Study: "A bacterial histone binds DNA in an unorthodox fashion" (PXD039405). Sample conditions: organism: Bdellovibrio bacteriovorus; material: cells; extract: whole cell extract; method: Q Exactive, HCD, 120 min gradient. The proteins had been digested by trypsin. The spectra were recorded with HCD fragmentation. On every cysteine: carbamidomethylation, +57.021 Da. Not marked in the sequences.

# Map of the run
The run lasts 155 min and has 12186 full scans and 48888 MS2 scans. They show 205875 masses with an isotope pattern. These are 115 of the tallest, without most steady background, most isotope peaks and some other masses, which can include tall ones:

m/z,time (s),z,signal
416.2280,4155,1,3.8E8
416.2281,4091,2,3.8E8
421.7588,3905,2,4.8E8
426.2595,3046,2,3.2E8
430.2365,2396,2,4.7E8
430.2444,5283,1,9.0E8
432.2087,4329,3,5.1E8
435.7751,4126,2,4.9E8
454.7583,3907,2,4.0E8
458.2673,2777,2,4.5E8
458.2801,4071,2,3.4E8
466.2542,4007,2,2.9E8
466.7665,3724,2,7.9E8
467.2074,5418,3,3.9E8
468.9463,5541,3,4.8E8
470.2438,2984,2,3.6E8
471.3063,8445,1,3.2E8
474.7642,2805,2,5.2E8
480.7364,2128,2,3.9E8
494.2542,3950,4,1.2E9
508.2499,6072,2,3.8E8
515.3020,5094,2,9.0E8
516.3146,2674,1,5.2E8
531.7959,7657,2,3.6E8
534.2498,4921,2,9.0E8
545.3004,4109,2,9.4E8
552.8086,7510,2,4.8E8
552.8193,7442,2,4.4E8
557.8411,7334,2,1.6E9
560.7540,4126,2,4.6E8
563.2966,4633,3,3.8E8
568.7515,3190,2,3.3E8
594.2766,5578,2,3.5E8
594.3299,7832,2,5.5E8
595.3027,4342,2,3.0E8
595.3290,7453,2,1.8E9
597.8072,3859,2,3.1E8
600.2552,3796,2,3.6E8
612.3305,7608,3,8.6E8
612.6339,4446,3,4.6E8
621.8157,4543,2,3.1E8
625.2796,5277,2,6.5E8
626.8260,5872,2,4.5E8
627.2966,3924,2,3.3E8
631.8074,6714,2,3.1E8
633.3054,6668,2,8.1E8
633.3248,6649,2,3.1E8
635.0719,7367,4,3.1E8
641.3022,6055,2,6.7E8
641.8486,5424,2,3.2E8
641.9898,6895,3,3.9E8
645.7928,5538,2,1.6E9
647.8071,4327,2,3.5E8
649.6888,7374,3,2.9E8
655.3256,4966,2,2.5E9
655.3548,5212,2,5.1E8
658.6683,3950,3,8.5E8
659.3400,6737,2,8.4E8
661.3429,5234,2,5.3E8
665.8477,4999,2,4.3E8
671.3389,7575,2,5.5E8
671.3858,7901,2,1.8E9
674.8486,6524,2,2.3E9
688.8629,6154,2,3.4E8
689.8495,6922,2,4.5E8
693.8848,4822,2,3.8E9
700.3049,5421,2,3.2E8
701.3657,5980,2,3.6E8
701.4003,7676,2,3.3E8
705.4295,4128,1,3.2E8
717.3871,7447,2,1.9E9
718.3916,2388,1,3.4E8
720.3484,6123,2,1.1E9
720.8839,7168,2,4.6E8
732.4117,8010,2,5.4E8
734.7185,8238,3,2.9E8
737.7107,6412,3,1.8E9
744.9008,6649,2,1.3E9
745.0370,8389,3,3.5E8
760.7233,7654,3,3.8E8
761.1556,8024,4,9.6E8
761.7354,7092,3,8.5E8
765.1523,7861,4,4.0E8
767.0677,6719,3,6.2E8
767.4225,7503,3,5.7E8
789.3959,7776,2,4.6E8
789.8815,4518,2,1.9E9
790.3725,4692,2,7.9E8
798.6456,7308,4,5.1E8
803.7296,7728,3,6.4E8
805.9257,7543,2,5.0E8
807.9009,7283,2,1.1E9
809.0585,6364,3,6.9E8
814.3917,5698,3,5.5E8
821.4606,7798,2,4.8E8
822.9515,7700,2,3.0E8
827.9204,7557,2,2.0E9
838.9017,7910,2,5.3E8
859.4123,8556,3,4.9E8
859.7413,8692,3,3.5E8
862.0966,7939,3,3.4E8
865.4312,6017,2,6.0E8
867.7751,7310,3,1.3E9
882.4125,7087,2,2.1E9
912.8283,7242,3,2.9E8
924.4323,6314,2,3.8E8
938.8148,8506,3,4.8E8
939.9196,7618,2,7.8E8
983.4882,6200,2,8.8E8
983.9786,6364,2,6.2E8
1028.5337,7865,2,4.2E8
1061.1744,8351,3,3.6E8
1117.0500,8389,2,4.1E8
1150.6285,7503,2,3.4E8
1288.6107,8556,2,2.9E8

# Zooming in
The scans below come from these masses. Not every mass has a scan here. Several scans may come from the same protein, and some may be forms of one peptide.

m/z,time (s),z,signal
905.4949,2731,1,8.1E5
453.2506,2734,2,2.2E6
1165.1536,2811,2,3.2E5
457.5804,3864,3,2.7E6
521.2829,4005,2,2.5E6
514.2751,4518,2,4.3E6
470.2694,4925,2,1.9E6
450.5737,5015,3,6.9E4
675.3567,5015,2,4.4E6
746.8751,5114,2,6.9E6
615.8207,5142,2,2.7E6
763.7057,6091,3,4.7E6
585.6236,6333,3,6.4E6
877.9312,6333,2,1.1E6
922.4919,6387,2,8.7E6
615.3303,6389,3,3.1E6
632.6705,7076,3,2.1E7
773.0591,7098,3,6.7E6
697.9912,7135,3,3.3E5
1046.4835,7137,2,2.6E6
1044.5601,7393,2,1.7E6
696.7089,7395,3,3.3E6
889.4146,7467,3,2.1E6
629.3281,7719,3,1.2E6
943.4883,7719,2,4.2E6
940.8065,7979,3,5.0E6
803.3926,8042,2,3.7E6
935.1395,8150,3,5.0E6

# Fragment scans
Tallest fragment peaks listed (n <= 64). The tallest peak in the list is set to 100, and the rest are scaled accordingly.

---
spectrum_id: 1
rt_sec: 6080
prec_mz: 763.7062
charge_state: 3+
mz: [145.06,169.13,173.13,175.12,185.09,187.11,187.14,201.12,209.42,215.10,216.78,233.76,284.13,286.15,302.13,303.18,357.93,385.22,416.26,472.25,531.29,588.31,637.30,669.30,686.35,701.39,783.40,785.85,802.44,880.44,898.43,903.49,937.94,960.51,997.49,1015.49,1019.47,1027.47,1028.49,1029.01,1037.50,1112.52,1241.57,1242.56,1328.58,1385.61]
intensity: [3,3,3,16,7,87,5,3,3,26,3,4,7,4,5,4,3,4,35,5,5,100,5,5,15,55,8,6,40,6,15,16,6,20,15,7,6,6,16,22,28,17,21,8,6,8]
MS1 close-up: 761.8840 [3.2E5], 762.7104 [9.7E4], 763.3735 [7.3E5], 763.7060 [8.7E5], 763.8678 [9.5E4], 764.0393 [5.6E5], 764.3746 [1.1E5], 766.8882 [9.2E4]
Annotation:
- 175.12: y1 +R
- 303.18: y2 +Q
- 416.26: y3 +L
- 531.29: y4 +D
- 588.31: y5 +G
- 701.39: y6 +L
- 802.44: y7 +T
- 903.49: y8 +T
- 960.51: y9 +G
- 1037.50: y19++
- 215.10: b2 +DV
- 302.13: b3 +S
- 686.35: b6 +LDR
- 783.40: b7 +P
- 997.49: b9 +VD
- 1112.52: b10 +D
- 1241.57: b11 +E
- 1385.61: b13 +SG
- 286.15: y2-NH3
- 472.25: y9-NH3++
- 284.13: b3-H2O
- 785.85: b15-NH3++
- 187.11: a2
- 145.06: internal SG
- 173.13: internal SL-CO
- 201.12: internal SL
Top candidate: DVSLDRPVDDESGTTLGDLQR at M+1 (confidence 99%)

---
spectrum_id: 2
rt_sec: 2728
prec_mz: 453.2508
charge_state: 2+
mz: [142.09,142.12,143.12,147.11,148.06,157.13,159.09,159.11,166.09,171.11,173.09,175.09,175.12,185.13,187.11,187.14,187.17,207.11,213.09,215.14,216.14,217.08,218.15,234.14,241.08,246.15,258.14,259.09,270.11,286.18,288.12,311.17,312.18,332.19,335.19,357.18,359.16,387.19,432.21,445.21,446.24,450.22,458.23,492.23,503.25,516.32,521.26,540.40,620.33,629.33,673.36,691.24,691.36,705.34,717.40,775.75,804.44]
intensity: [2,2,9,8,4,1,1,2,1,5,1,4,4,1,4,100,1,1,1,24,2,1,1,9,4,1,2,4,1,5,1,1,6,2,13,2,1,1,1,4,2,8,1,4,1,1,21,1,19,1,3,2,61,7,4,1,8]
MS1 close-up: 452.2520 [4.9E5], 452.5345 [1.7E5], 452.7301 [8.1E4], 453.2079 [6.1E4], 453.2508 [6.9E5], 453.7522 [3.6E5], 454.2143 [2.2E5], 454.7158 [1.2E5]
Annotation:
- 147.11: y1 +K
- 234.14: y2 +S
- 335.19: y3 +T
- 450.22: y4 +D
- 521.26: y5 +A
- 620.33: y6 +V
- 691.36: y7 +A
- 804.44: y8 +L
- 215.14: b2 +TL
- 286.18: b3 +A
- 216.14: y2-H2O
- 432.21: y4-H2O
- 503.25: y5-H2O
- 673.36: y7-H2O
- 187.14: a2
- 143.12: internal AV-CO
- 157.13: internal LA-CO
- 171.11: internal AV
- 185.13: internal LA
- 217.08: internal DT
- 270.11: internal ADT-H2O
- 288.12: internal ADT
- 357.18: internal AVAD
- 387.19: internal VADT
Top candidate: TLAVADTSK (confidence 99%)

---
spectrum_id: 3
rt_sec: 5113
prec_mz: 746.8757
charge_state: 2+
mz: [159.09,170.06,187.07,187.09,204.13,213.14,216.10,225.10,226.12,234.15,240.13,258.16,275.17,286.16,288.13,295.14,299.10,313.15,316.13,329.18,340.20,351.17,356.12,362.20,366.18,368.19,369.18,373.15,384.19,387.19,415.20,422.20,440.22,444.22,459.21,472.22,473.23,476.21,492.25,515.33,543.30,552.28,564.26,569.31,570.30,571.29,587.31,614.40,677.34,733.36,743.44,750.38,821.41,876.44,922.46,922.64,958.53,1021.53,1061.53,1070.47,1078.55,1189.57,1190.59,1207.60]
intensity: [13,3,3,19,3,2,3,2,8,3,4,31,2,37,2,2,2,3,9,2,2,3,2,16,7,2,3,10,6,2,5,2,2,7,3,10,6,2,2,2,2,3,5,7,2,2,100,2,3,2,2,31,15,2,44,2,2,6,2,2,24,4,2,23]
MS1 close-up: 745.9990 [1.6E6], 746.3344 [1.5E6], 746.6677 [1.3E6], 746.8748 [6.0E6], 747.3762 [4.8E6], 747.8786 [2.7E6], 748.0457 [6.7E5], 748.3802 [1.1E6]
Annotation:
- 204.13: y2 +GK
- 275.17: y3 +A
- 362.20: y4 +S
- 587.31: y6 +PQ
- 750.38: y7 +Y
- 821.41: y8 +A
- 922.46: y9 +T
- 1021.53: y10 +V
- 1078.55: y11 +G
- 1207.60: y12 +E
- 286.16: b2 +VW
- 415.20: b3 +E
- 472.22: b4 +G
- 571.29: b5 +V
- 473.23: y5-NH3
- 569.31: y6-H2O
- 1061.53: y11-NH3
- 258.16: a2
- 444.22: a4
- 187.07: internal EG
- 226.12: internal PQ
- 288.13: internal WE-CO
- 295.14: internal PQS-H2O
- 313.15: internal PQS
- 316.13: internal WE
- 329.18: internal GVTA
- 373.15: internal WEG
- 384.19: internal PQSA
- 476.21: internal YPQS
- 159.09: immonium W
Top candidate: VWEGVTAYPQSAGK (confidence 99%)

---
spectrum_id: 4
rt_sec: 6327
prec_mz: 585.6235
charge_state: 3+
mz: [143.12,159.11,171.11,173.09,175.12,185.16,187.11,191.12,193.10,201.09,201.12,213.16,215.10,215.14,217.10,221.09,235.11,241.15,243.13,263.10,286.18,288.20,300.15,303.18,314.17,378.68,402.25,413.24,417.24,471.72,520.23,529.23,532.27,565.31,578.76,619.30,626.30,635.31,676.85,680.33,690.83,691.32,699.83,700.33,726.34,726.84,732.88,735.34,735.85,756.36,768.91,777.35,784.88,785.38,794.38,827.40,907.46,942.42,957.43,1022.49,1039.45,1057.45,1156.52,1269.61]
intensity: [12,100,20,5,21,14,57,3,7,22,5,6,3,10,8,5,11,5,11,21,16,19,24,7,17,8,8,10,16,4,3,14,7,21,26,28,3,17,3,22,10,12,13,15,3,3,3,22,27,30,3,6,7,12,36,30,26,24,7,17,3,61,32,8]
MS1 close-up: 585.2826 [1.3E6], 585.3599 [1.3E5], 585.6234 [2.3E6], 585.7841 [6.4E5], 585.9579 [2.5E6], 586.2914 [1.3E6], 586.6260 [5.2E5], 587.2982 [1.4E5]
Annotation:
- 175.12: y1 +R
- 288.20: y2 +L
- 417.24: y3 +E
- 532.27: y4 +D
- 619.30: y5 +S
- 756.36: y6 +H
- 378.68: y6++
- 827.40: y7 +A
- 942.42: y8 +D
- 471.72: y8++
- 1057.45: y9 +D
- 529.23: y9++
- 1156.52: y10 +V
- 578.76: y10++
- 1269.61: y11 +L
- 635.31: y11++
- 699.83: y12++ +E
- 735.34: y13++ +A
- 784.88: y14++ +V
- 187.11: b2 +SV
- 286.18: b3 +V
- 1039.45: y9-H2O
- 520.23: y9-H2O++
- 626.30: y11-H2O++
- 690.83: y12-H2O++
- 726.34: y13-H2O++
- 159.11: a2
- 143.12: internal VA-CO
- 171.11: internal VA
- 173.09: internal AE-CO
- 185.16: internal LV-CO
- 201.09: internal AE
- 213.16: internal LV
- 215.10: internal VD
- 215.14: internal EL-CO
- 243.13: internal EL
- 300.15: internal VAE
- 314.17: internal AEL
- 413.24: internal VAEL
- 691.32: y12-H2O++ isotope
- 700.33: y12++ isotope
- 726.84: y13-H2O++ isotope
- 735.85: y13++ isotope
- 785.38: y14++ isotope
Top candidate: SVVAELVDDAHSDELR (confidence 99%)

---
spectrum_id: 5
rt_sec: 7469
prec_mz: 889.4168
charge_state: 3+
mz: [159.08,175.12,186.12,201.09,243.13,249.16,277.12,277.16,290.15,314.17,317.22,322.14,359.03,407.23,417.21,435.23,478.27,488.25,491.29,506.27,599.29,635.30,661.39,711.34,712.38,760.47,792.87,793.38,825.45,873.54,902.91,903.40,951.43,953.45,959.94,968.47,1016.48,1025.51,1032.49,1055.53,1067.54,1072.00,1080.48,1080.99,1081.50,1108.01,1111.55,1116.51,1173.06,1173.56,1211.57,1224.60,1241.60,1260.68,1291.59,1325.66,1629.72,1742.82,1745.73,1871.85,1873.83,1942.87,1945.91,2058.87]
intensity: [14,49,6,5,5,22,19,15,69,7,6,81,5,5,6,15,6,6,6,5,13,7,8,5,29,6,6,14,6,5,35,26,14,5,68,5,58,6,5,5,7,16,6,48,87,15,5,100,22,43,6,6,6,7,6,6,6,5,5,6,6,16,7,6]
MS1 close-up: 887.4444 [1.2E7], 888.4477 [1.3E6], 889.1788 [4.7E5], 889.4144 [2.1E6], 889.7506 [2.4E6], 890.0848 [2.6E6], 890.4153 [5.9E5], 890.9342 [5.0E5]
Annotation:
- 175.12: y1 +R
- 290.15: y2 +D
- 951.43: y8
- 1080.48: y9 +E
- 711.34: y12++ +LVE
- 792.87: y13++ +Y
- 902.91: y15++ +GY
- 959.94: y16++ +N
- 1016.48: y17++ +I
- 1080.99: y18++ +E
- 1116.51: y19++ +A
- 1173.06: y20++ +L
- 159.08: b2 +SA
- 322.14: b3 +Y
- 435.23: b4 +L
- 506.27: b5 +A
- 635.30: b6 +E
- 1072.00: y18-H2O++
- 1108.01: y19-NH3++
- 417.21: b4-H2O
- 488.25: b5-H2O
- 407.23: a4
- 478.27: a5
- 201.09: internal AE
- 243.13: internal EI
- 249.16: internal YL-CO
- 277.16: internal YL
- 314.17: internal LAE
- 1081.50: y18++ isotope
- 1173.56: y20++ isotope
Top candidate: SAYLAEINGYYLVEEEGFRGDDR (confidence 99%)

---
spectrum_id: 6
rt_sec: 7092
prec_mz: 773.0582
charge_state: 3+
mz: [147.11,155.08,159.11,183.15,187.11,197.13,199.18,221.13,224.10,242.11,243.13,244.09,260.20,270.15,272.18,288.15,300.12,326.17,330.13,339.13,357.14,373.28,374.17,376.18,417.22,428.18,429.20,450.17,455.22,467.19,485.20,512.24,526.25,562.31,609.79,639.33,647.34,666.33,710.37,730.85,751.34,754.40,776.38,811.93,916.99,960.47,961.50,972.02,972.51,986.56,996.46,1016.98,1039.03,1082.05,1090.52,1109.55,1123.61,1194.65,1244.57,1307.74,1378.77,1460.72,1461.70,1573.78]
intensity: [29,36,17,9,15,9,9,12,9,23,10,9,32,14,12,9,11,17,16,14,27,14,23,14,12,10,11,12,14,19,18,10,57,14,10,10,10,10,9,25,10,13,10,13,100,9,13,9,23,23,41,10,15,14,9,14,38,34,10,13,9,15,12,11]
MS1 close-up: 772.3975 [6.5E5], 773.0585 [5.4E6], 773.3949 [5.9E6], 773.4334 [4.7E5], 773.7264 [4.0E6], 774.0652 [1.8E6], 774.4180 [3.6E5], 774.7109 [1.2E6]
Annotation:
- 147.11: y1 +K
- 260.20: y2 +L
- 373.28: y3 +I
- 986.56: y8
- 1123.61: y9 +H
- 562.31: y9++
- 1194.65: y10 +A
- 1307.74: y11 +L
- 1378.77: y12 +A
- 754.40: y13++ +E
- 811.93: y14++ +D
- 916.99: y16++ +PL
- 1082.05: y19++ +SDQ
- 155.08: b2 +GP
- 242.11: b3 +S
- 357.14: b4 +D
- 485.20: b5 +Q
- 972.02: y17-H2O++
- 972.51: y17-NH3++
- 224.10: b3-H2O
- 339.13: b4-H2O
- 467.19: b5-H2O
- 243.13: internal LE
- 244.09: internal DQ
- 300.12: internal PSD
- 326.17: internal PLD
- 428.18: internal PSDQ
- 429.20: internal LDEA
- 455.22: internal PLDE
- 526.25: internal PLDEA
- 639.33: internal PLDEAL
Top candidate: GPSDQPLDEALAHNEQLEILK (confidence 99%)

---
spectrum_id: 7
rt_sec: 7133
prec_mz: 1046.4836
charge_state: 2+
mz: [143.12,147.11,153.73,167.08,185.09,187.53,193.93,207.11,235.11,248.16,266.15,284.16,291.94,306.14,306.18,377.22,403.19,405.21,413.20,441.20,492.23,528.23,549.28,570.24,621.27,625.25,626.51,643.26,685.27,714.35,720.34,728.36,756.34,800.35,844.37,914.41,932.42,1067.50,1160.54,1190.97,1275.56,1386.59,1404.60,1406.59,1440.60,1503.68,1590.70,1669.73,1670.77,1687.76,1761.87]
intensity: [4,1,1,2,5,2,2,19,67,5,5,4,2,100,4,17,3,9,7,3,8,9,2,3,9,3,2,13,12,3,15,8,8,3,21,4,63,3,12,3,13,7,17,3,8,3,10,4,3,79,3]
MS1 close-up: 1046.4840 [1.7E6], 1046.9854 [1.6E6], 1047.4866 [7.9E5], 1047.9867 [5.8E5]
Annotation:
- 147.11: y1 +K
- 248.16: y2 +T
- 492.23: y4 +ED
- 621.27: y5 +E
- 720.34: y6 +V
- 1275.56: y11
- 1404.60: y12 +E
- 1503.68: y13 +V
- 1590.70: y14 +S
- 1687.76: y15 +P
- 844.37: y15++
- 235.11: b2 +AY
- 306.14: b3 +A
- 405.21: b4 +V
- 932.42: b9
- 1160.54: b11 +DL
- 1386.59: y12-H2O
- 1669.73: y15-H2O
- 914.41: b9-H2O
- 207.11: a2
- 377.22: a4
- 167.08: internal PS-H2O
- 185.09: internal PS
- 266.15: internal VPS-H2O
- 284.16: internal VPS
- 413.20: internal PSVE
- 441.20: internal DDLP
- 528.23: internal PSVED
- 643.26: internal PSVEDD
- 685.27: internal PDVEED
Top candidate: AYAVPSVEDDLPDVEEDTK (confidence 99%)

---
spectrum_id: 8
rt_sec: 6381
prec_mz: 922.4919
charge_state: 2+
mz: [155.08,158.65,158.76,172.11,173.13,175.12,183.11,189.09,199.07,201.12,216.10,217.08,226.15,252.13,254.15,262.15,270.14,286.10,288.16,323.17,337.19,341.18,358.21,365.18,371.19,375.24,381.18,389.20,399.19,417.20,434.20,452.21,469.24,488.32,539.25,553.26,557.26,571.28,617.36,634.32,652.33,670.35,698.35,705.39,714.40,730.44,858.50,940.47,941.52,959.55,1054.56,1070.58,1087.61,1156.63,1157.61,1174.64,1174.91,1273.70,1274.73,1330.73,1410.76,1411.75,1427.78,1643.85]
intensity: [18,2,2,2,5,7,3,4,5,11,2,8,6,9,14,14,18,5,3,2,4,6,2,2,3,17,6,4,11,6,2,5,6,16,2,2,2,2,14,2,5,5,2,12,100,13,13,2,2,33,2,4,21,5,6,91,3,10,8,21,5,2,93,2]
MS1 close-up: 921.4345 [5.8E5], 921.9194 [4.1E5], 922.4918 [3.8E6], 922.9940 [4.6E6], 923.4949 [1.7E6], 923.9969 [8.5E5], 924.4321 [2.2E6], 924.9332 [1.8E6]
Annotation:
- 175.12: y1 +R
- 262.15: y2 +S
- 375.24: y3 +L
- 488.32: y4 +I
- 617.36: y5 +E
- 730.44: y6 +L
- 858.50: y7 +Q
- 959.55: y8 +T
- 1087.61: y9 +Q
- 1174.64: y10 +S
- 1273.70: y11 +V
- 1330.73: y12 +G
- 1427.78: y13 +P
- 714.40: y13++
- 1643.85: y15 +SE
- 201.12: b2 +LS
- 288.16: b3 +S
- 417.20: b4 +E
- 571.28: b6 +PG
- 670.35: b7 +V
- 358.21: y3-NH3
- 1070.58: y9-NH3
- 1156.63: y10-H2O
- 1157.61: y10-NH3
- 1410.76: y13-NH3
- 705.39: y13-H2O++
- 183.11: b2-H2O
- 270.14: b3-H2O
- 399.19: b4-H2O
- 553.26: b6-H2O
- 652.33: b7-H2O
- 173.13: a2
- 389.20: a4
- 155.08: internal PG
- 189.09: internal SE-CO
- 199.07: internal SE-H2O
- 216.10: internal SQ
- 217.08: internal SE
- 254.15: internal PGV
- 341.18: internal PGVS
- 371.19: internal QLE
- 469.24: internal PGVSQ
Top candidate: LSSEPGVSQTQLEILSR (confidence 99%)

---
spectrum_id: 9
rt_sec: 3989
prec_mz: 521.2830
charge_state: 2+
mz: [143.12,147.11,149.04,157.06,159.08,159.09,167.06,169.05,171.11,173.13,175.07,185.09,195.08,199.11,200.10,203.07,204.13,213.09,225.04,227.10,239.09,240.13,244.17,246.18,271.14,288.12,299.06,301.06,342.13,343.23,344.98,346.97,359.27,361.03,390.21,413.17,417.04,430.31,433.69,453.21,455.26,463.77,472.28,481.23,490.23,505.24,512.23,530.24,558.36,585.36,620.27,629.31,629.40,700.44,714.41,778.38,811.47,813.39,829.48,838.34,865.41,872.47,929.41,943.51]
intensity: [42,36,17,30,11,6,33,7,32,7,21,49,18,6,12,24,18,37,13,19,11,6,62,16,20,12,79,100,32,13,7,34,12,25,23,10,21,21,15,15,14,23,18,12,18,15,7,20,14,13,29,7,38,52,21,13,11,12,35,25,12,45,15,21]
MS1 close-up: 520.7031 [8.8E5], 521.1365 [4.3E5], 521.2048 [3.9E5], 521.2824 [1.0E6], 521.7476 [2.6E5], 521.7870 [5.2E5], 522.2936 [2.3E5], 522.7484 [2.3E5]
Annotation:
- 147.11: y1 +K
- 246.18: y2 +V
- 359.27: y3 +L
- 430.31: y4 +A
- 558.36: y5 +Q
- 629.40: y6 +A
- 700.44: y7 +A
- 829.48: y8 +E
- 463.77: y9++ +P
- 213.09: b2 +DP
- 342.13: b3 +E
- 413.17: b4 +A
- 811.47: y8-H2O
- 455.26: y9-NH3++
- 195.08: b2-H2O
- 778.38: b8-H2O
- 185.09: a2
- 271.14: internal AAQ
Top candidate: DPEAAQALVK (confidence 99%)

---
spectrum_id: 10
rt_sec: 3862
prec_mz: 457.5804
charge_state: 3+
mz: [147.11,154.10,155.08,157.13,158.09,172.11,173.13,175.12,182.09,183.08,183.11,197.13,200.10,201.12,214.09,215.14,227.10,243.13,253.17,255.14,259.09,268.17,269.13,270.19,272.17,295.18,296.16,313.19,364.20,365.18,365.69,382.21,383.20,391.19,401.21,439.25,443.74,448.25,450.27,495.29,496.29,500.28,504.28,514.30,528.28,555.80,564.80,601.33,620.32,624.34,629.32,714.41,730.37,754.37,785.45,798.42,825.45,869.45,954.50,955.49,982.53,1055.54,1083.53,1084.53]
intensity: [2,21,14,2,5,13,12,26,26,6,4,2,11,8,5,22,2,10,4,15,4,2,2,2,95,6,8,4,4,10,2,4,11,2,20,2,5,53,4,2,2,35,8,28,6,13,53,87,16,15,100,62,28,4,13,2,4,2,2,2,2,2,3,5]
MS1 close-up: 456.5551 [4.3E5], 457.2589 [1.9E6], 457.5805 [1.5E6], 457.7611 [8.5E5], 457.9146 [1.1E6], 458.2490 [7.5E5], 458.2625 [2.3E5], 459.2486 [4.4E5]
Annotation:
- 175.12: y1 +R
- 391.19: y3 +SE
- 504.28: y4 +L
- 730.37: y6 +PE
- 365.69: y6++
- 443.74: y7++ +R
- 500.28: y8++ +I
- 564.80: y9++ +E
- 629.32: y10++ +E
- 243.13: b2 +IE
- 158.09: y1-NH3
- 869.45: y7-NH3
- 982.53: y8-NH3
- 555.80: y9-H2O++
- 620.32: y10-H2O++
- 624.34: b5-NH3
- 215.14: a2
- 496.29: internal EIRP
- 528.28: internal EEIR
Top candidate: IEEIRPELSER (confidence 98%)
Probably co-isolated: QALSLEPR (2+), giving b2 200.10, y2 272.17, b3 313.19, y3 401.21, y4 514.30, y5 601.33, y6 714.41, y7 785.45

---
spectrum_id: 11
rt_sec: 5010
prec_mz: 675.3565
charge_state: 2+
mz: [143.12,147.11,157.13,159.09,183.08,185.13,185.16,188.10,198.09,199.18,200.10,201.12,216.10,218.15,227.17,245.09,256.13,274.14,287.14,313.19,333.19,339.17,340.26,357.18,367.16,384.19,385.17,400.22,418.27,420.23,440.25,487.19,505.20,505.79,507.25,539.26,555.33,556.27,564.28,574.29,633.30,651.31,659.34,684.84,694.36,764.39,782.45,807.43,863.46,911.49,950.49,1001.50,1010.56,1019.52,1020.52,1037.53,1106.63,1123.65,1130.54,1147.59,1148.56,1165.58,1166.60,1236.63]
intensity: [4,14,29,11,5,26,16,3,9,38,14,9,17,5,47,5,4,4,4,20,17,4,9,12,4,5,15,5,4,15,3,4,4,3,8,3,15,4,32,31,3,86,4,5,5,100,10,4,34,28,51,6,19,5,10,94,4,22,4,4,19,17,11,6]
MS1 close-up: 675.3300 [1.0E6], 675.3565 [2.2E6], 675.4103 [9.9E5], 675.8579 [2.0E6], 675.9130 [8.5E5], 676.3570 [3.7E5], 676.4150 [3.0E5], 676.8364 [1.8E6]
Annotation:
- 147.11: y1 +K
- 333.19: y2 +W
- 420.23: y3 +S
- 507.25: y4 +S
- 564.28: y5 +G
- 651.31: y6 +S
- 764.39: y7 +L
- 863.46: y8 +V
- 950.49: y9 +S
- 1037.53: y10 +S
- 1165.58: y11 +Q
- 1236.63: y12 +A
- 185.13: b2 +LA
- 313.19: b3 +Q
- 400.22: b4 +S
- 633.30: y6-H2O
- 1019.52: y10-H2O
- 1148.56: y11-NH3
- 574.29: y11-H2O++
- 157.13: a2
- 188.10: internal QS-CO
- 198.09: internal QS-H2O
- 200.10: internal AQ
- 201.12: internal LS
- 216.10: internal QS
- 256.13: internal SSV-H2O
- 274.14: internal SSV
- 287.14: internal AQS
- 159.09: immonium W
Top candidate: LAQSSVLSGSSWK (confidence 99%)

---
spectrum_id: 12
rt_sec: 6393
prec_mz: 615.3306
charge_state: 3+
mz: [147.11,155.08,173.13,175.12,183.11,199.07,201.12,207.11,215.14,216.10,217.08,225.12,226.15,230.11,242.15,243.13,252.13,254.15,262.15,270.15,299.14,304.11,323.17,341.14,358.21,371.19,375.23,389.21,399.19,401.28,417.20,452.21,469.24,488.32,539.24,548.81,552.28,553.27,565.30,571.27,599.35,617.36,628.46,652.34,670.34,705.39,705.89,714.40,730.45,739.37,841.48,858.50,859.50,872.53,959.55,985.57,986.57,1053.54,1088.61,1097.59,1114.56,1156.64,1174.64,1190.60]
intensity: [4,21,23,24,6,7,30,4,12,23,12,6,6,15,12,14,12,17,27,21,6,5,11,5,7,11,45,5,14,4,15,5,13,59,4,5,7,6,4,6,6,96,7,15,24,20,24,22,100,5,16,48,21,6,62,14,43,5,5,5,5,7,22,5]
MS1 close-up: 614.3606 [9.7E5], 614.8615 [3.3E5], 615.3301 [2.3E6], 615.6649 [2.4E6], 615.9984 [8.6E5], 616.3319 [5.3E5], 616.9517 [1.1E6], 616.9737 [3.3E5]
Same neutral mass as scan 8, at another charge and at about the same time. Shared peaks include scan 8's y3, y4, y5, y6, y7, y8, y10 and y13++.
Annotation:
- 175.12: y1 +R
- 262.15: y2 +S
- 375.23: y3 +L
- 488.32: y4 +I
- 617.36: y5 +E
- 730.45: y6 +L
- 858.50: y7 +Q
- 959.55: y8 +T
- 1174.64: y10 +SQ
- 714.40: y13++ +PGV
- 201.12: b2 +LS
- 417.20: b4 +SE
- 571.27: b6 +PG
- 670.34: b7 +V
- 358.21: y3-NH3
- 599.35: y5-H2O
- 841.48: y7-NH3
- 1156.64: y10-H2O
- 705.39: y13-H2O++
- 705.89: y13-NH3++
- 183.11: b2-H2O
- 270.15: b3-H2O
- 399.19: b4-H2O
- 553.27: b6-H2O
- 652.34: b7-H2O
- 173.13: a2
- 155.08: internal PG
- 199.07: internal SE-H2O
- 215.14: internal LE-CO
- 216.10: internal SQ
- 217.08: internal SE
- 225.12: internal LE-H2O
- 230.11: internal QT
- 242.15: internal QL
- 243.13: internal LE
- 254.15: internal PGV
- 304.11: internal SSE
- 371.19: internal QLE
- 469.24: internal PGVSQ
Top candidate: LSSEPGVSQTQLEILSR (confidence 99%)

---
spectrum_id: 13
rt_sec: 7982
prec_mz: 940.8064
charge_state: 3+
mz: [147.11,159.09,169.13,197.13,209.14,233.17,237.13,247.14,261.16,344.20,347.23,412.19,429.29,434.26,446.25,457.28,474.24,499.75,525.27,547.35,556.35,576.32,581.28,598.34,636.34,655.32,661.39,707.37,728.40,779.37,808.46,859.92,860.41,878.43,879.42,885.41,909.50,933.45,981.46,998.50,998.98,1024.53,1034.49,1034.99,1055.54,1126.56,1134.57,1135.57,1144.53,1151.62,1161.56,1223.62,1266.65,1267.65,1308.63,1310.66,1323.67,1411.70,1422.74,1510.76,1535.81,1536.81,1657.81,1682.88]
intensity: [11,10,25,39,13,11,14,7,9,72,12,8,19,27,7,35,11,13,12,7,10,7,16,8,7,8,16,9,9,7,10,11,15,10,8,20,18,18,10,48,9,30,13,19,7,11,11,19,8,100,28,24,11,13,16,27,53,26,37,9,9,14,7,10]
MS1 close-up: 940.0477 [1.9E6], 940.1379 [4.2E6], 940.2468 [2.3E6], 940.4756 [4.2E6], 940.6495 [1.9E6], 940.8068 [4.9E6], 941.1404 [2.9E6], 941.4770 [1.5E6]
Annotation:
- 147.11: y1 +K
- 347.23: y3 +SL
- 434.26: y4 +S
- 547.35: y5 +L
- 661.39: y6 +N
- 808.46: y7 +F
- 909.50: y8 +T
- 1024.53: y9 +D
- 1223.62: y11 +AQ
- 1310.66: y12 +S
- 1411.70: y13 +T
- 1510.76: y14 +V
- 474.24: b5
- 885.41: b9
- 998.50: b10 +L
- 1161.56: b11 +Y
- 1308.63: b12 +F
- 446.25: y8-H2O++
- 1134.57: y10-H2O
- 1135.57: y10-NH3
- 636.34: b7-CH4SO
- 707.37: b8-CH4SO
- 981.46: b10-NH3
- 1144.53: b11-NH3
- 412.19: internal PEAN
- 525.27: internal PEANL
Top candidate: VVGAM[Oxidation]PEANLYFVTSAQDTFNLSSLK at M+2 (confidence 99%)

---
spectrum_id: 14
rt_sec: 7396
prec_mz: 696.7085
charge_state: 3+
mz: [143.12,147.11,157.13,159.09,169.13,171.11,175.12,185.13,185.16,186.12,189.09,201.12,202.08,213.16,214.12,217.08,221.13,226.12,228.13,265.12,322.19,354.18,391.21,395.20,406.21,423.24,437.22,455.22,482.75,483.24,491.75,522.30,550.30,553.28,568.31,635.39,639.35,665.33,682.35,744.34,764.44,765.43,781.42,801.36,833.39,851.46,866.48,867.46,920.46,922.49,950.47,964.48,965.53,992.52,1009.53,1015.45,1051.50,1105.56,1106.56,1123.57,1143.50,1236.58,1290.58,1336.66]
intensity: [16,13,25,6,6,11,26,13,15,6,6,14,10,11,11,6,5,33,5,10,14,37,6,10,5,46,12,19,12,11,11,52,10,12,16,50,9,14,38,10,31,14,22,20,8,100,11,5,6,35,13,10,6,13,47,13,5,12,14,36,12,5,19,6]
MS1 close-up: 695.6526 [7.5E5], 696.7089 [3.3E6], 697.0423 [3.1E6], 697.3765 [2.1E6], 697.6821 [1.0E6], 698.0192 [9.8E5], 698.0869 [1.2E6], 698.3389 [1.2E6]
Annotation:
- 175.12: y1 +R
- 322.19: y2 +F
- 423.24: y3 +T
- 522.30: y4 +V
- 635.39: y5 +L
- 764.44: y6 +E
- 851.46: y7 +S
- 922.49: y8 +A
- 1009.53: y9 +S
- 1123.57: y10 +N
- 185.13: b2 +AL
- 639.35: b6
- 866.48: b8 +LN
- 965.53: b9 +V
- 406.21: y3-NH3
- 992.52: y9-NH3
- 1105.56: y10-H2O
- 1106.56: y10-NH3
- 157.13: a2
- 185.16: internal LV-CO
- 186.12: internal NV-CO
- 189.09: internal SE-CO
- 201.12: internal VT
- 202.08: internal NS
- 213.16: internal LV
- 214.12: internal NV
- 217.08: internal SE
- 226.12: internal PQ
- 228.13: internal LN
- 354.18: internal PQQ
- 455.22: internal PQQT
- 568.31: internal PQQTL
- 682.35: internal PQQTLN
Top candidate: ALPQQTLNVNSASELVTFR (confidence 99%)

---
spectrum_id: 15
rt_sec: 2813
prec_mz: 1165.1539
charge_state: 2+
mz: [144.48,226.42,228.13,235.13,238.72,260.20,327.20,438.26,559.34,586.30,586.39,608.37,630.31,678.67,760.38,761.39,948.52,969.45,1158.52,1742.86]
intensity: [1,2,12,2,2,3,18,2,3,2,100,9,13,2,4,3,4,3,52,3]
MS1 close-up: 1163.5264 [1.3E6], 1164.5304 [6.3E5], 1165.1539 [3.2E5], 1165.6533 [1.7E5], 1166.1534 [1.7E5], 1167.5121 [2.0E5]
Annotation: no assignments
Top candidate: no peptide assigned

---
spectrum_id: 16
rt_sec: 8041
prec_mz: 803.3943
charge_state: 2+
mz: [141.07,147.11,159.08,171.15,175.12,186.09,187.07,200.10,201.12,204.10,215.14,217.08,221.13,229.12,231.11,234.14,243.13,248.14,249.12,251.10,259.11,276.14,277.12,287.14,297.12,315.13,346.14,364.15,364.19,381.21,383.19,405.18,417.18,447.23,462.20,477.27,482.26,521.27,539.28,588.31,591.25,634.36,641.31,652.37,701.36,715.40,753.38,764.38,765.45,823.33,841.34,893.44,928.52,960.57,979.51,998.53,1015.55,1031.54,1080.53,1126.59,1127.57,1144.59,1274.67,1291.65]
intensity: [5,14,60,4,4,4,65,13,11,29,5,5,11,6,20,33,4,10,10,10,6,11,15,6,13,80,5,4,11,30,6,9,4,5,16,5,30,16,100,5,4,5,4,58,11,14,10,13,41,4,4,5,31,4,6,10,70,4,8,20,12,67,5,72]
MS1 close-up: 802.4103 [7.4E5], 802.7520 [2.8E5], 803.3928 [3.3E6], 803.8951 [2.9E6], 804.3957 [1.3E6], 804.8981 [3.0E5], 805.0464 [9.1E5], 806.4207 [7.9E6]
Annotation:
- 147.11: y1 +K
- 234.14: y2 +S
- 381.21: y3 +F
- 482.26: y4 +T
- 539.28: y5 +G
- 652.37: y6 +L
- 765.45: y7 +L
- 928.52: y8 +Y
- 1015.55: y9 +S
- 1144.59: y10 +E
- 1291.65: y11 +F
- 187.07: b2 +DA
- 315.13: b3 +Q
- 462.20: b4 +F
- 591.25: b5 +E
- 841.34: b7 +SY
- 364.19: y3-NH3
- 521.27: y5-H2O
- 634.36: y6-H2O
- 998.53: y9-NH3
- 1126.59: y10-H2O
- 701.36: y12-H2O++
- 297.12: b3-H2O
- 823.33: b7-H2O
- 159.08: a2
- 287.14: a3
- 200.10: internal AQ
- 217.08: internal ES
- 221.13: internal TF-CO
- 231.11: internal TF-H2O
- 248.14: internal QF-CO
- 249.12: internal TF
- 251.10: internal SY
- 259.11: internal FE-H2O
- 276.14: internal QF
- 277.12: internal FE
- 346.14: internal FES-H2O
- 364.15: internal FES
- 405.18: internal QFE
- 477.27: internal SYLL
Top candidate: DAQFESYLLGTFSK (confidence 99%)

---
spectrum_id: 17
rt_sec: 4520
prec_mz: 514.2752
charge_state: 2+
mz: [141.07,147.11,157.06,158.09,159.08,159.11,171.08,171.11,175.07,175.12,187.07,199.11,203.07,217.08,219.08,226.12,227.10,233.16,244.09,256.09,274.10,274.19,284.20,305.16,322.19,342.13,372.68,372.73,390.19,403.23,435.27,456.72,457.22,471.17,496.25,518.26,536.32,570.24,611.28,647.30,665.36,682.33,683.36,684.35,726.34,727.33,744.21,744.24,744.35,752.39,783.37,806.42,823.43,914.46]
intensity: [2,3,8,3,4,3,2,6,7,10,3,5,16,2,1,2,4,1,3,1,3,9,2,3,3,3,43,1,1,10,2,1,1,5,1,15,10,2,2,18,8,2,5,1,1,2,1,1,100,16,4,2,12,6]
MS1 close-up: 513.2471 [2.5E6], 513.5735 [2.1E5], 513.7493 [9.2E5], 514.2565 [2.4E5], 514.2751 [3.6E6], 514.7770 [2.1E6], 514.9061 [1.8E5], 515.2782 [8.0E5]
Annotation:
- 175.12: y1 +R
- 274.19: y2 +V
- 403.23: y3 +E
- 518.26: y4 +D
- 647.30: y5 +E
- 744.35: y6 +P
- 372.68: y6++
- 914.46: y8 +GI
- 171.11: b2 +LG
- 284.20: b3 +I
- 158.09: y1-NH3
- 726.34: y6-H2O
- 199.11: internal PE-CO
- 227.10: internal PE
- 342.13: internal PED
- 471.17: internal PEDE
- 570.24: internal PEDEV
Top candidate: LGIPEDEVR (confidence 99%)
Probably co-isolated: SDASETLFR (2+), giving b2 203.07, b3 274.10, y2 322.19, y3 435.27, y4 536.32, y5 665.36, y6 752.39, y7 823.43

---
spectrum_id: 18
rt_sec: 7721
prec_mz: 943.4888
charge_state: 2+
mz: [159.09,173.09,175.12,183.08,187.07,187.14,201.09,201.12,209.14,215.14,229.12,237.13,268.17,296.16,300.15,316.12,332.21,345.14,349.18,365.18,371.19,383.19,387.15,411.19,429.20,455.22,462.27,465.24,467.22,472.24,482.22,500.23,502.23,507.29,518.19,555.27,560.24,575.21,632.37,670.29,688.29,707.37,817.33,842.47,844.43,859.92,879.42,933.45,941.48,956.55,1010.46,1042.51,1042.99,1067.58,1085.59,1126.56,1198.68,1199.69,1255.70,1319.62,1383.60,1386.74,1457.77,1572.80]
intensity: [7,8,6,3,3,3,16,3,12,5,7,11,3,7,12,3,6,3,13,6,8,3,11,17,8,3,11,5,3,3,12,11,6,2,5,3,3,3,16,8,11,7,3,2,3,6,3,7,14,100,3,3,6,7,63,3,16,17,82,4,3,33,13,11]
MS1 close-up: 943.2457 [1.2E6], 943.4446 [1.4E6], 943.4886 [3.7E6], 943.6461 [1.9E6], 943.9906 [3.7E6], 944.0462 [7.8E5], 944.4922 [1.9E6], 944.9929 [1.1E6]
Annotation:
- 175.12: y1 +R
- 349.18: y3 +SS
- 462.27: y4 +I
- 632.37: y6 +GL
- 956.55: y9 +PNI
- 1085.59: y10 +E
- 1198.68: y11 +I
- 1255.70: y12 +G
- 1386.74: y13 +M
- 1457.77: y14 +A
- 1572.80: y15 +D
- 201.09: b2 +EA
- 429.20: b4 +LD
- 500.23: b5 +A
- 688.29: b7 +MG
- 842.47: y8-NH3
- 1067.58: y10-H2O
- 183.08: b2-H2O
- 296.16: b3-H2O
- 411.19: b4-H2O
- 482.22: b5-H2O
- 670.29: b7-H2O
- 173.09: a2
- 472.24: a5
- 187.07: internal DA
- 201.12: internal IS
- 229.12: internal LD
- 300.15: internal ALD
- 371.19: internal ALDA
- 1199.69: y11 isotope
Top candidate: EALDAMGIEPNIGLISSR (confidence 99%)

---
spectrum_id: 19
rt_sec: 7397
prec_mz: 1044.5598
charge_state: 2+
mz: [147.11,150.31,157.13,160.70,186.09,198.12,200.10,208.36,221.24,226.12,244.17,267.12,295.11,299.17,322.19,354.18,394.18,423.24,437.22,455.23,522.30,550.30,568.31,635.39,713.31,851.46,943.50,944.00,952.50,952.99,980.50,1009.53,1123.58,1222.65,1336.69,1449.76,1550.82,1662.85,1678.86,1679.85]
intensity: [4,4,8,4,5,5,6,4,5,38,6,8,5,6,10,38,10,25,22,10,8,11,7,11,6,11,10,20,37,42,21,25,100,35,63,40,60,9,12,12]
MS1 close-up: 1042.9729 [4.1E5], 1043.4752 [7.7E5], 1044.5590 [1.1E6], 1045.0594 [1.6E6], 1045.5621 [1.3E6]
The same neutral mass as scan 14, at another charge and at about the same time. The peaks in common include scan 14's y2, y3, y4, y5, y7, y9 and y10.
Annotation:
- 322.19: y2 +FR
- 423.24: y3 +T
- 522.30: y4 +V
- 635.39: y5 +L
- 851.46: y7 +SE
- 1009.53: y9 +SA
- 1123.58: y10 +N
- 1222.65: y11 +V
- 1336.69: y12 +N
- 1449.76: y13 +L
- 1550.82: y14 +T
- 1678.86: y15 +Q
- 952.50: y17++ +PQ
- 943.50: y17-H2O++
- 944.00: y17-NH3++
- 157.13: a2
- 198.12: internal PQ-CO
- 226.12: internal PQ
- 354.18: internal PQQ
- 455.23: internal PQQT
- 568.31: internal PQQTL
Top candidate: ALPQQTLNVNSASELVTFR (confidence 99%)

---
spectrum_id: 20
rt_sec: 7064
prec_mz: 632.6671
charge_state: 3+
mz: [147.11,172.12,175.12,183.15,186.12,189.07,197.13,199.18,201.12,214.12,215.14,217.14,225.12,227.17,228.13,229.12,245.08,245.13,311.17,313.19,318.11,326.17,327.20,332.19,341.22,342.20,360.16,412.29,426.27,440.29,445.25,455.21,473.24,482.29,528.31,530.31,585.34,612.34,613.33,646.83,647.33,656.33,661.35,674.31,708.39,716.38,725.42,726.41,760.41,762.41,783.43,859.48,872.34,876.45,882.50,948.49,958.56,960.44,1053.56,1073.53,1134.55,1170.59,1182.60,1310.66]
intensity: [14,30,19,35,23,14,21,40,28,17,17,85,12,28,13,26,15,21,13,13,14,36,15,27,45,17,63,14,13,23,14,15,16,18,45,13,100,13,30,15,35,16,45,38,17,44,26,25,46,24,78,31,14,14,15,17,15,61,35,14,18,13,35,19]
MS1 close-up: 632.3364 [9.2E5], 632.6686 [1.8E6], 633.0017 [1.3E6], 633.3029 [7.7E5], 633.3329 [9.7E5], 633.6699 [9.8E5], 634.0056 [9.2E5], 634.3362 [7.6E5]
Annotation:
- 175.12: y1 +R
- 482.29: y4 +HAV
- 613.33: y5 +M
- 726.41: y6 +L
- 783.43: y7 +G
- 882.50: y8 +V
- 1053.56: y10 +GN
- 1182.60: y11 +E
- 1310.66: y12 +Q
- 245.13: b2 +MI
- 360.16: b3 +D
- 473.24: b4 +L
- 1170.59: b11
- 646.83: y12-H2O++
- 217.14: a2
- 445.25: a4
- 948.49: p++
- 342.20: internal IDL
Top candidate: MIDLIQEGNVGLMHAVR (confidence 99%)

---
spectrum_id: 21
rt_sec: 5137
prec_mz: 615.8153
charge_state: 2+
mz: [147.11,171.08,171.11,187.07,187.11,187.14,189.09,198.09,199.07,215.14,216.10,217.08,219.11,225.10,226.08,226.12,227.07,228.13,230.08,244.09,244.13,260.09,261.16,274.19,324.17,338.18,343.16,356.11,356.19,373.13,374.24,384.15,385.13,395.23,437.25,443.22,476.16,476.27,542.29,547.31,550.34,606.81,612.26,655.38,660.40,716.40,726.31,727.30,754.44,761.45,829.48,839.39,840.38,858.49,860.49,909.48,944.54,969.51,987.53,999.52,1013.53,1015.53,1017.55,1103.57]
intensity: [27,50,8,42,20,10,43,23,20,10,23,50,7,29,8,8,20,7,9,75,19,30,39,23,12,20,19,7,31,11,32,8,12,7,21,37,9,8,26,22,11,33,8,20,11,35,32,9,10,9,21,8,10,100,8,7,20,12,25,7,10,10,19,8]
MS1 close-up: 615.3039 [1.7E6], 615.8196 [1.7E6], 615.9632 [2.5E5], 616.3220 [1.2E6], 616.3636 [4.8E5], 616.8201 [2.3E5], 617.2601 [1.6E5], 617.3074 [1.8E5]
Annotation:
- 147.11: y1 +K
- 476.27: y4 +ESL
- 547.31: y5 +A
- 660.40: y6 +L
- 761.45: y7 +T
- 858.49: y8 +P
- 987.53: y9 +E
- 244.09: b2 +DQ
- 373.13: b3 +E
- 226.08: b2-H2O
- 227.07: b2-NH3
- 356.11: b3-NH3
- 216.10: a2
- 606.81: p-H2O++
Top candidate: DQEPTLAESLK (confidence 98%)

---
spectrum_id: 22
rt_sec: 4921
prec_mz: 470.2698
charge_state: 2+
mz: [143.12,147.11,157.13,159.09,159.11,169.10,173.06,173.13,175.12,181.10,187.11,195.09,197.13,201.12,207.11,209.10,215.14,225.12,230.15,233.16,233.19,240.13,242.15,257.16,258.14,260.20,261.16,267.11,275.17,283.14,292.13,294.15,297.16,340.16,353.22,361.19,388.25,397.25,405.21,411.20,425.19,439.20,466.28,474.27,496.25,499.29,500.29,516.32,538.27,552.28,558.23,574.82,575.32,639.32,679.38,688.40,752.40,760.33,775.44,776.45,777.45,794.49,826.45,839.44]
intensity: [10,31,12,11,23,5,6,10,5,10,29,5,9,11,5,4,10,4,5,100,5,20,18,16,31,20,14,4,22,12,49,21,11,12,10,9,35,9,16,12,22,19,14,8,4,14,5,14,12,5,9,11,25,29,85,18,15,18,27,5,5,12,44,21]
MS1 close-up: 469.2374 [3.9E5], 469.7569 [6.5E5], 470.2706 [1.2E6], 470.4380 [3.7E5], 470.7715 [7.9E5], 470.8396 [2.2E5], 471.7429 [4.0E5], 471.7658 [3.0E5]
Annotation:
- 147.11: y1 +K
- 275.17: y2 +Q
- 388.25: y3 +L
- 516.32: y4 +Q
- 679.38: y5 +Y
- 826.45: y6 +F
- 261.16: b2 +LF
- 552.28: b4 +YQ
- 257.16: y2-H2O
- 258.14: y2-NH3
- 499.29: y4-NH3
- 405.21: y6-NH3++
- 233.16: a2
- 439.20: internal FYQ
Top candidate: LFYQLQK (confidence 99%)

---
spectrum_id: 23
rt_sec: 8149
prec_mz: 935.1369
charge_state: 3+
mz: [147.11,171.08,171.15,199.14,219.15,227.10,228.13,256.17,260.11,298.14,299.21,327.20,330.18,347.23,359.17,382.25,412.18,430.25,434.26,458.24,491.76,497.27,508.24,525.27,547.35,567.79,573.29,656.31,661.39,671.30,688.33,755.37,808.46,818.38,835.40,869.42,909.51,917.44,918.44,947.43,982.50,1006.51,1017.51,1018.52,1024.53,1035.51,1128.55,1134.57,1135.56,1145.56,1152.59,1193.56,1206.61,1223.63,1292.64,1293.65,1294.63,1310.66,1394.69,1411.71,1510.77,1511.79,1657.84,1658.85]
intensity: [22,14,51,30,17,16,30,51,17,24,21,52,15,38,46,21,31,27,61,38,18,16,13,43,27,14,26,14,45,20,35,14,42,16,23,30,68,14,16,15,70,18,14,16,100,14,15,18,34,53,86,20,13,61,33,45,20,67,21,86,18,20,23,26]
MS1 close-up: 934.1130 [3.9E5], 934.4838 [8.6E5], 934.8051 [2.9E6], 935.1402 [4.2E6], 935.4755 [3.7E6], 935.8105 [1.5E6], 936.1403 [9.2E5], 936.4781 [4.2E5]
Annotation:
- 147.11: y1 +K
- 347.23: y3 +SL
- 434.26: y4 +S
- 547.35: y5 +L
- 661.39: y6 +N
- 808.46: y7 +F
- 909.51: y8 +T
- 1024.53: y9 +D
- 1152.59: y10 +Q
- 1223.63: y11 +A
- 1310.66: y12 +S
- 1411.71: y13 +T
- 1510.77: y14 +V
- 1657.84: y15 +F
- 199.14: b2 +VV
- 256.17: b3 +G
- 327.20: b4 +A
- 458.24: b5 +M
- 755.37: b8 +PEA
- 869.42: b9 +N
- 982.50: b10 +L
- 1145.56: b11 +Y
- 1292.64: b12 +F
- 1006.51: y9-H2O
- 1134.57: y10-H2O
- 1135.56: y10-NH3
- 567.79: y10-H2O++
- 1206.61: y11-NH3
- 1394.69: y13-NH3
- 1128.55: b11-NH3
- 171.15: a2
- 299.21: a4
- 430.25: a5
- 227.10: internal PE
- 228.13: internal NL
- 260.11: internal GAM
- 298.14: internal PEA
- 359.17: internal VGAM
- 412.18: internal PEAN
- 525.27: internal PEANL
- 688.33: internal PEANLY
- 1293.65: b12 isotope
- 1658.85: y15 isotope
Top candidate: VVGAMPEANLYFVTSAQDTFNLSSLK at M+1 (confidence 99%)

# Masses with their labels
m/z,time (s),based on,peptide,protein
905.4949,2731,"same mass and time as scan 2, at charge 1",TLAVADTSK,rp32
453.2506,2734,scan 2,TLAVADTSK,rp32
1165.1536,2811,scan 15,no label,-
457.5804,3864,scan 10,IEEIRPELSER,rp32
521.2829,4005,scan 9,DPEAAQALVK,rp32
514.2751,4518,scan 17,LGIPEDEVR,rp32
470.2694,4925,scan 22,LFYQLQK,rp32
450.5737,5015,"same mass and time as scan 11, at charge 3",LAQSSVLSGSSWK,ASP external chaperone domain-containing protein (Q6MQT5)
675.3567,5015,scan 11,LAQSSVLSGSSWK,ASP external chaperone domain-containing protein (Q6MQT5)
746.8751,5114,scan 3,VWEGVTAYPQSAGK,ASP external chaperone domain-containing protein (Q6MQT5)
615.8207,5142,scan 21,DQEPTLAESLK,ASP external chaperone domain-containing protein (Q6MQT5)
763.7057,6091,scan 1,DVSLDRPVDDESGTTLGDLQR at M+1,rp32
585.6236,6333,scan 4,SVVAELVDDAHSDELR,rp32
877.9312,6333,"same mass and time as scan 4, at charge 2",SVVAELVDDAHSDELR,rp32
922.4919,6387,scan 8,LSSEPGVSQTQLEILSR,ASP external chaperone domain-containing protein (Q6MQT5)
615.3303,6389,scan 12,LSSEPGVSQTQLEILSR,ASP external chaperone domain-containing protein (Q6MQT5)
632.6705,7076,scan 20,MIDLIQEGNVGLMHAVR,rp32
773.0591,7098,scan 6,GPSDQPLDEALAHNEQLEILK,rp32
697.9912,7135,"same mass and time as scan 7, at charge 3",AYAVPSVEDDLPDVEEDTK,rp32
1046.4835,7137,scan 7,AYAVPSVEDDLPDVEEDTK,rp32
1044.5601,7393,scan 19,ALPQQTLNVNSASELVTFR,menA
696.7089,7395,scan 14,ALPQQTLNVNSASELVTFR,menA
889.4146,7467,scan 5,SAYLAEINGYYLVEEEGFRGDDR,ASP external chaperone domain-containing protein (Q6MQT5)
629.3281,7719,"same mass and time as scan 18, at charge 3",EALDAMGIEPNIGLISSR,rp32
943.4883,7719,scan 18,EALDAMGIEPNIGLISSR,rp32
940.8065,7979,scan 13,VVGAM[Oxidation]PEANLYFVTSAQDTFNLSSLK at M+2,ASP external chaperone domain-containing protein (Q6MQT5)
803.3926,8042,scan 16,DAQFESYLLGTFSK,menA
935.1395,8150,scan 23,VVGAMPEANLYFVTSAQDTFNLSSLK at M+1,ASP external chaperone domain-containing protein (Q6MQT5)

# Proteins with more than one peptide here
- Scans 1, 2, 4, 6, 7, 9, 10, 17, 18, 20 and 22: 11 peptides of RNA polymerase sigma factor (rp32, Q6MI57). These scans cover residues 45-60, 68-95, 133-142, 162-178, 222-228, 231-257, 267-308 and 311-321 of its 373 residues.
- Scans 3, 5, 8, 11, 12, 13, 21 and 23: 6 peptides of ASP external chaperone domain-containing protein (Bd0375, Q6MQT5). These scans cover residues 26-36, 100-126, 128-150, 196-221 and 224-240 of its 245 residues.
- Scans 14, 16 and 19: 2 peptides of 1,4-dihydroxy-2-naphthoate octaprenyltransferase (menA, Q6MQB8). These scans cover residues 11-24 and 28-46 of its 355 residues.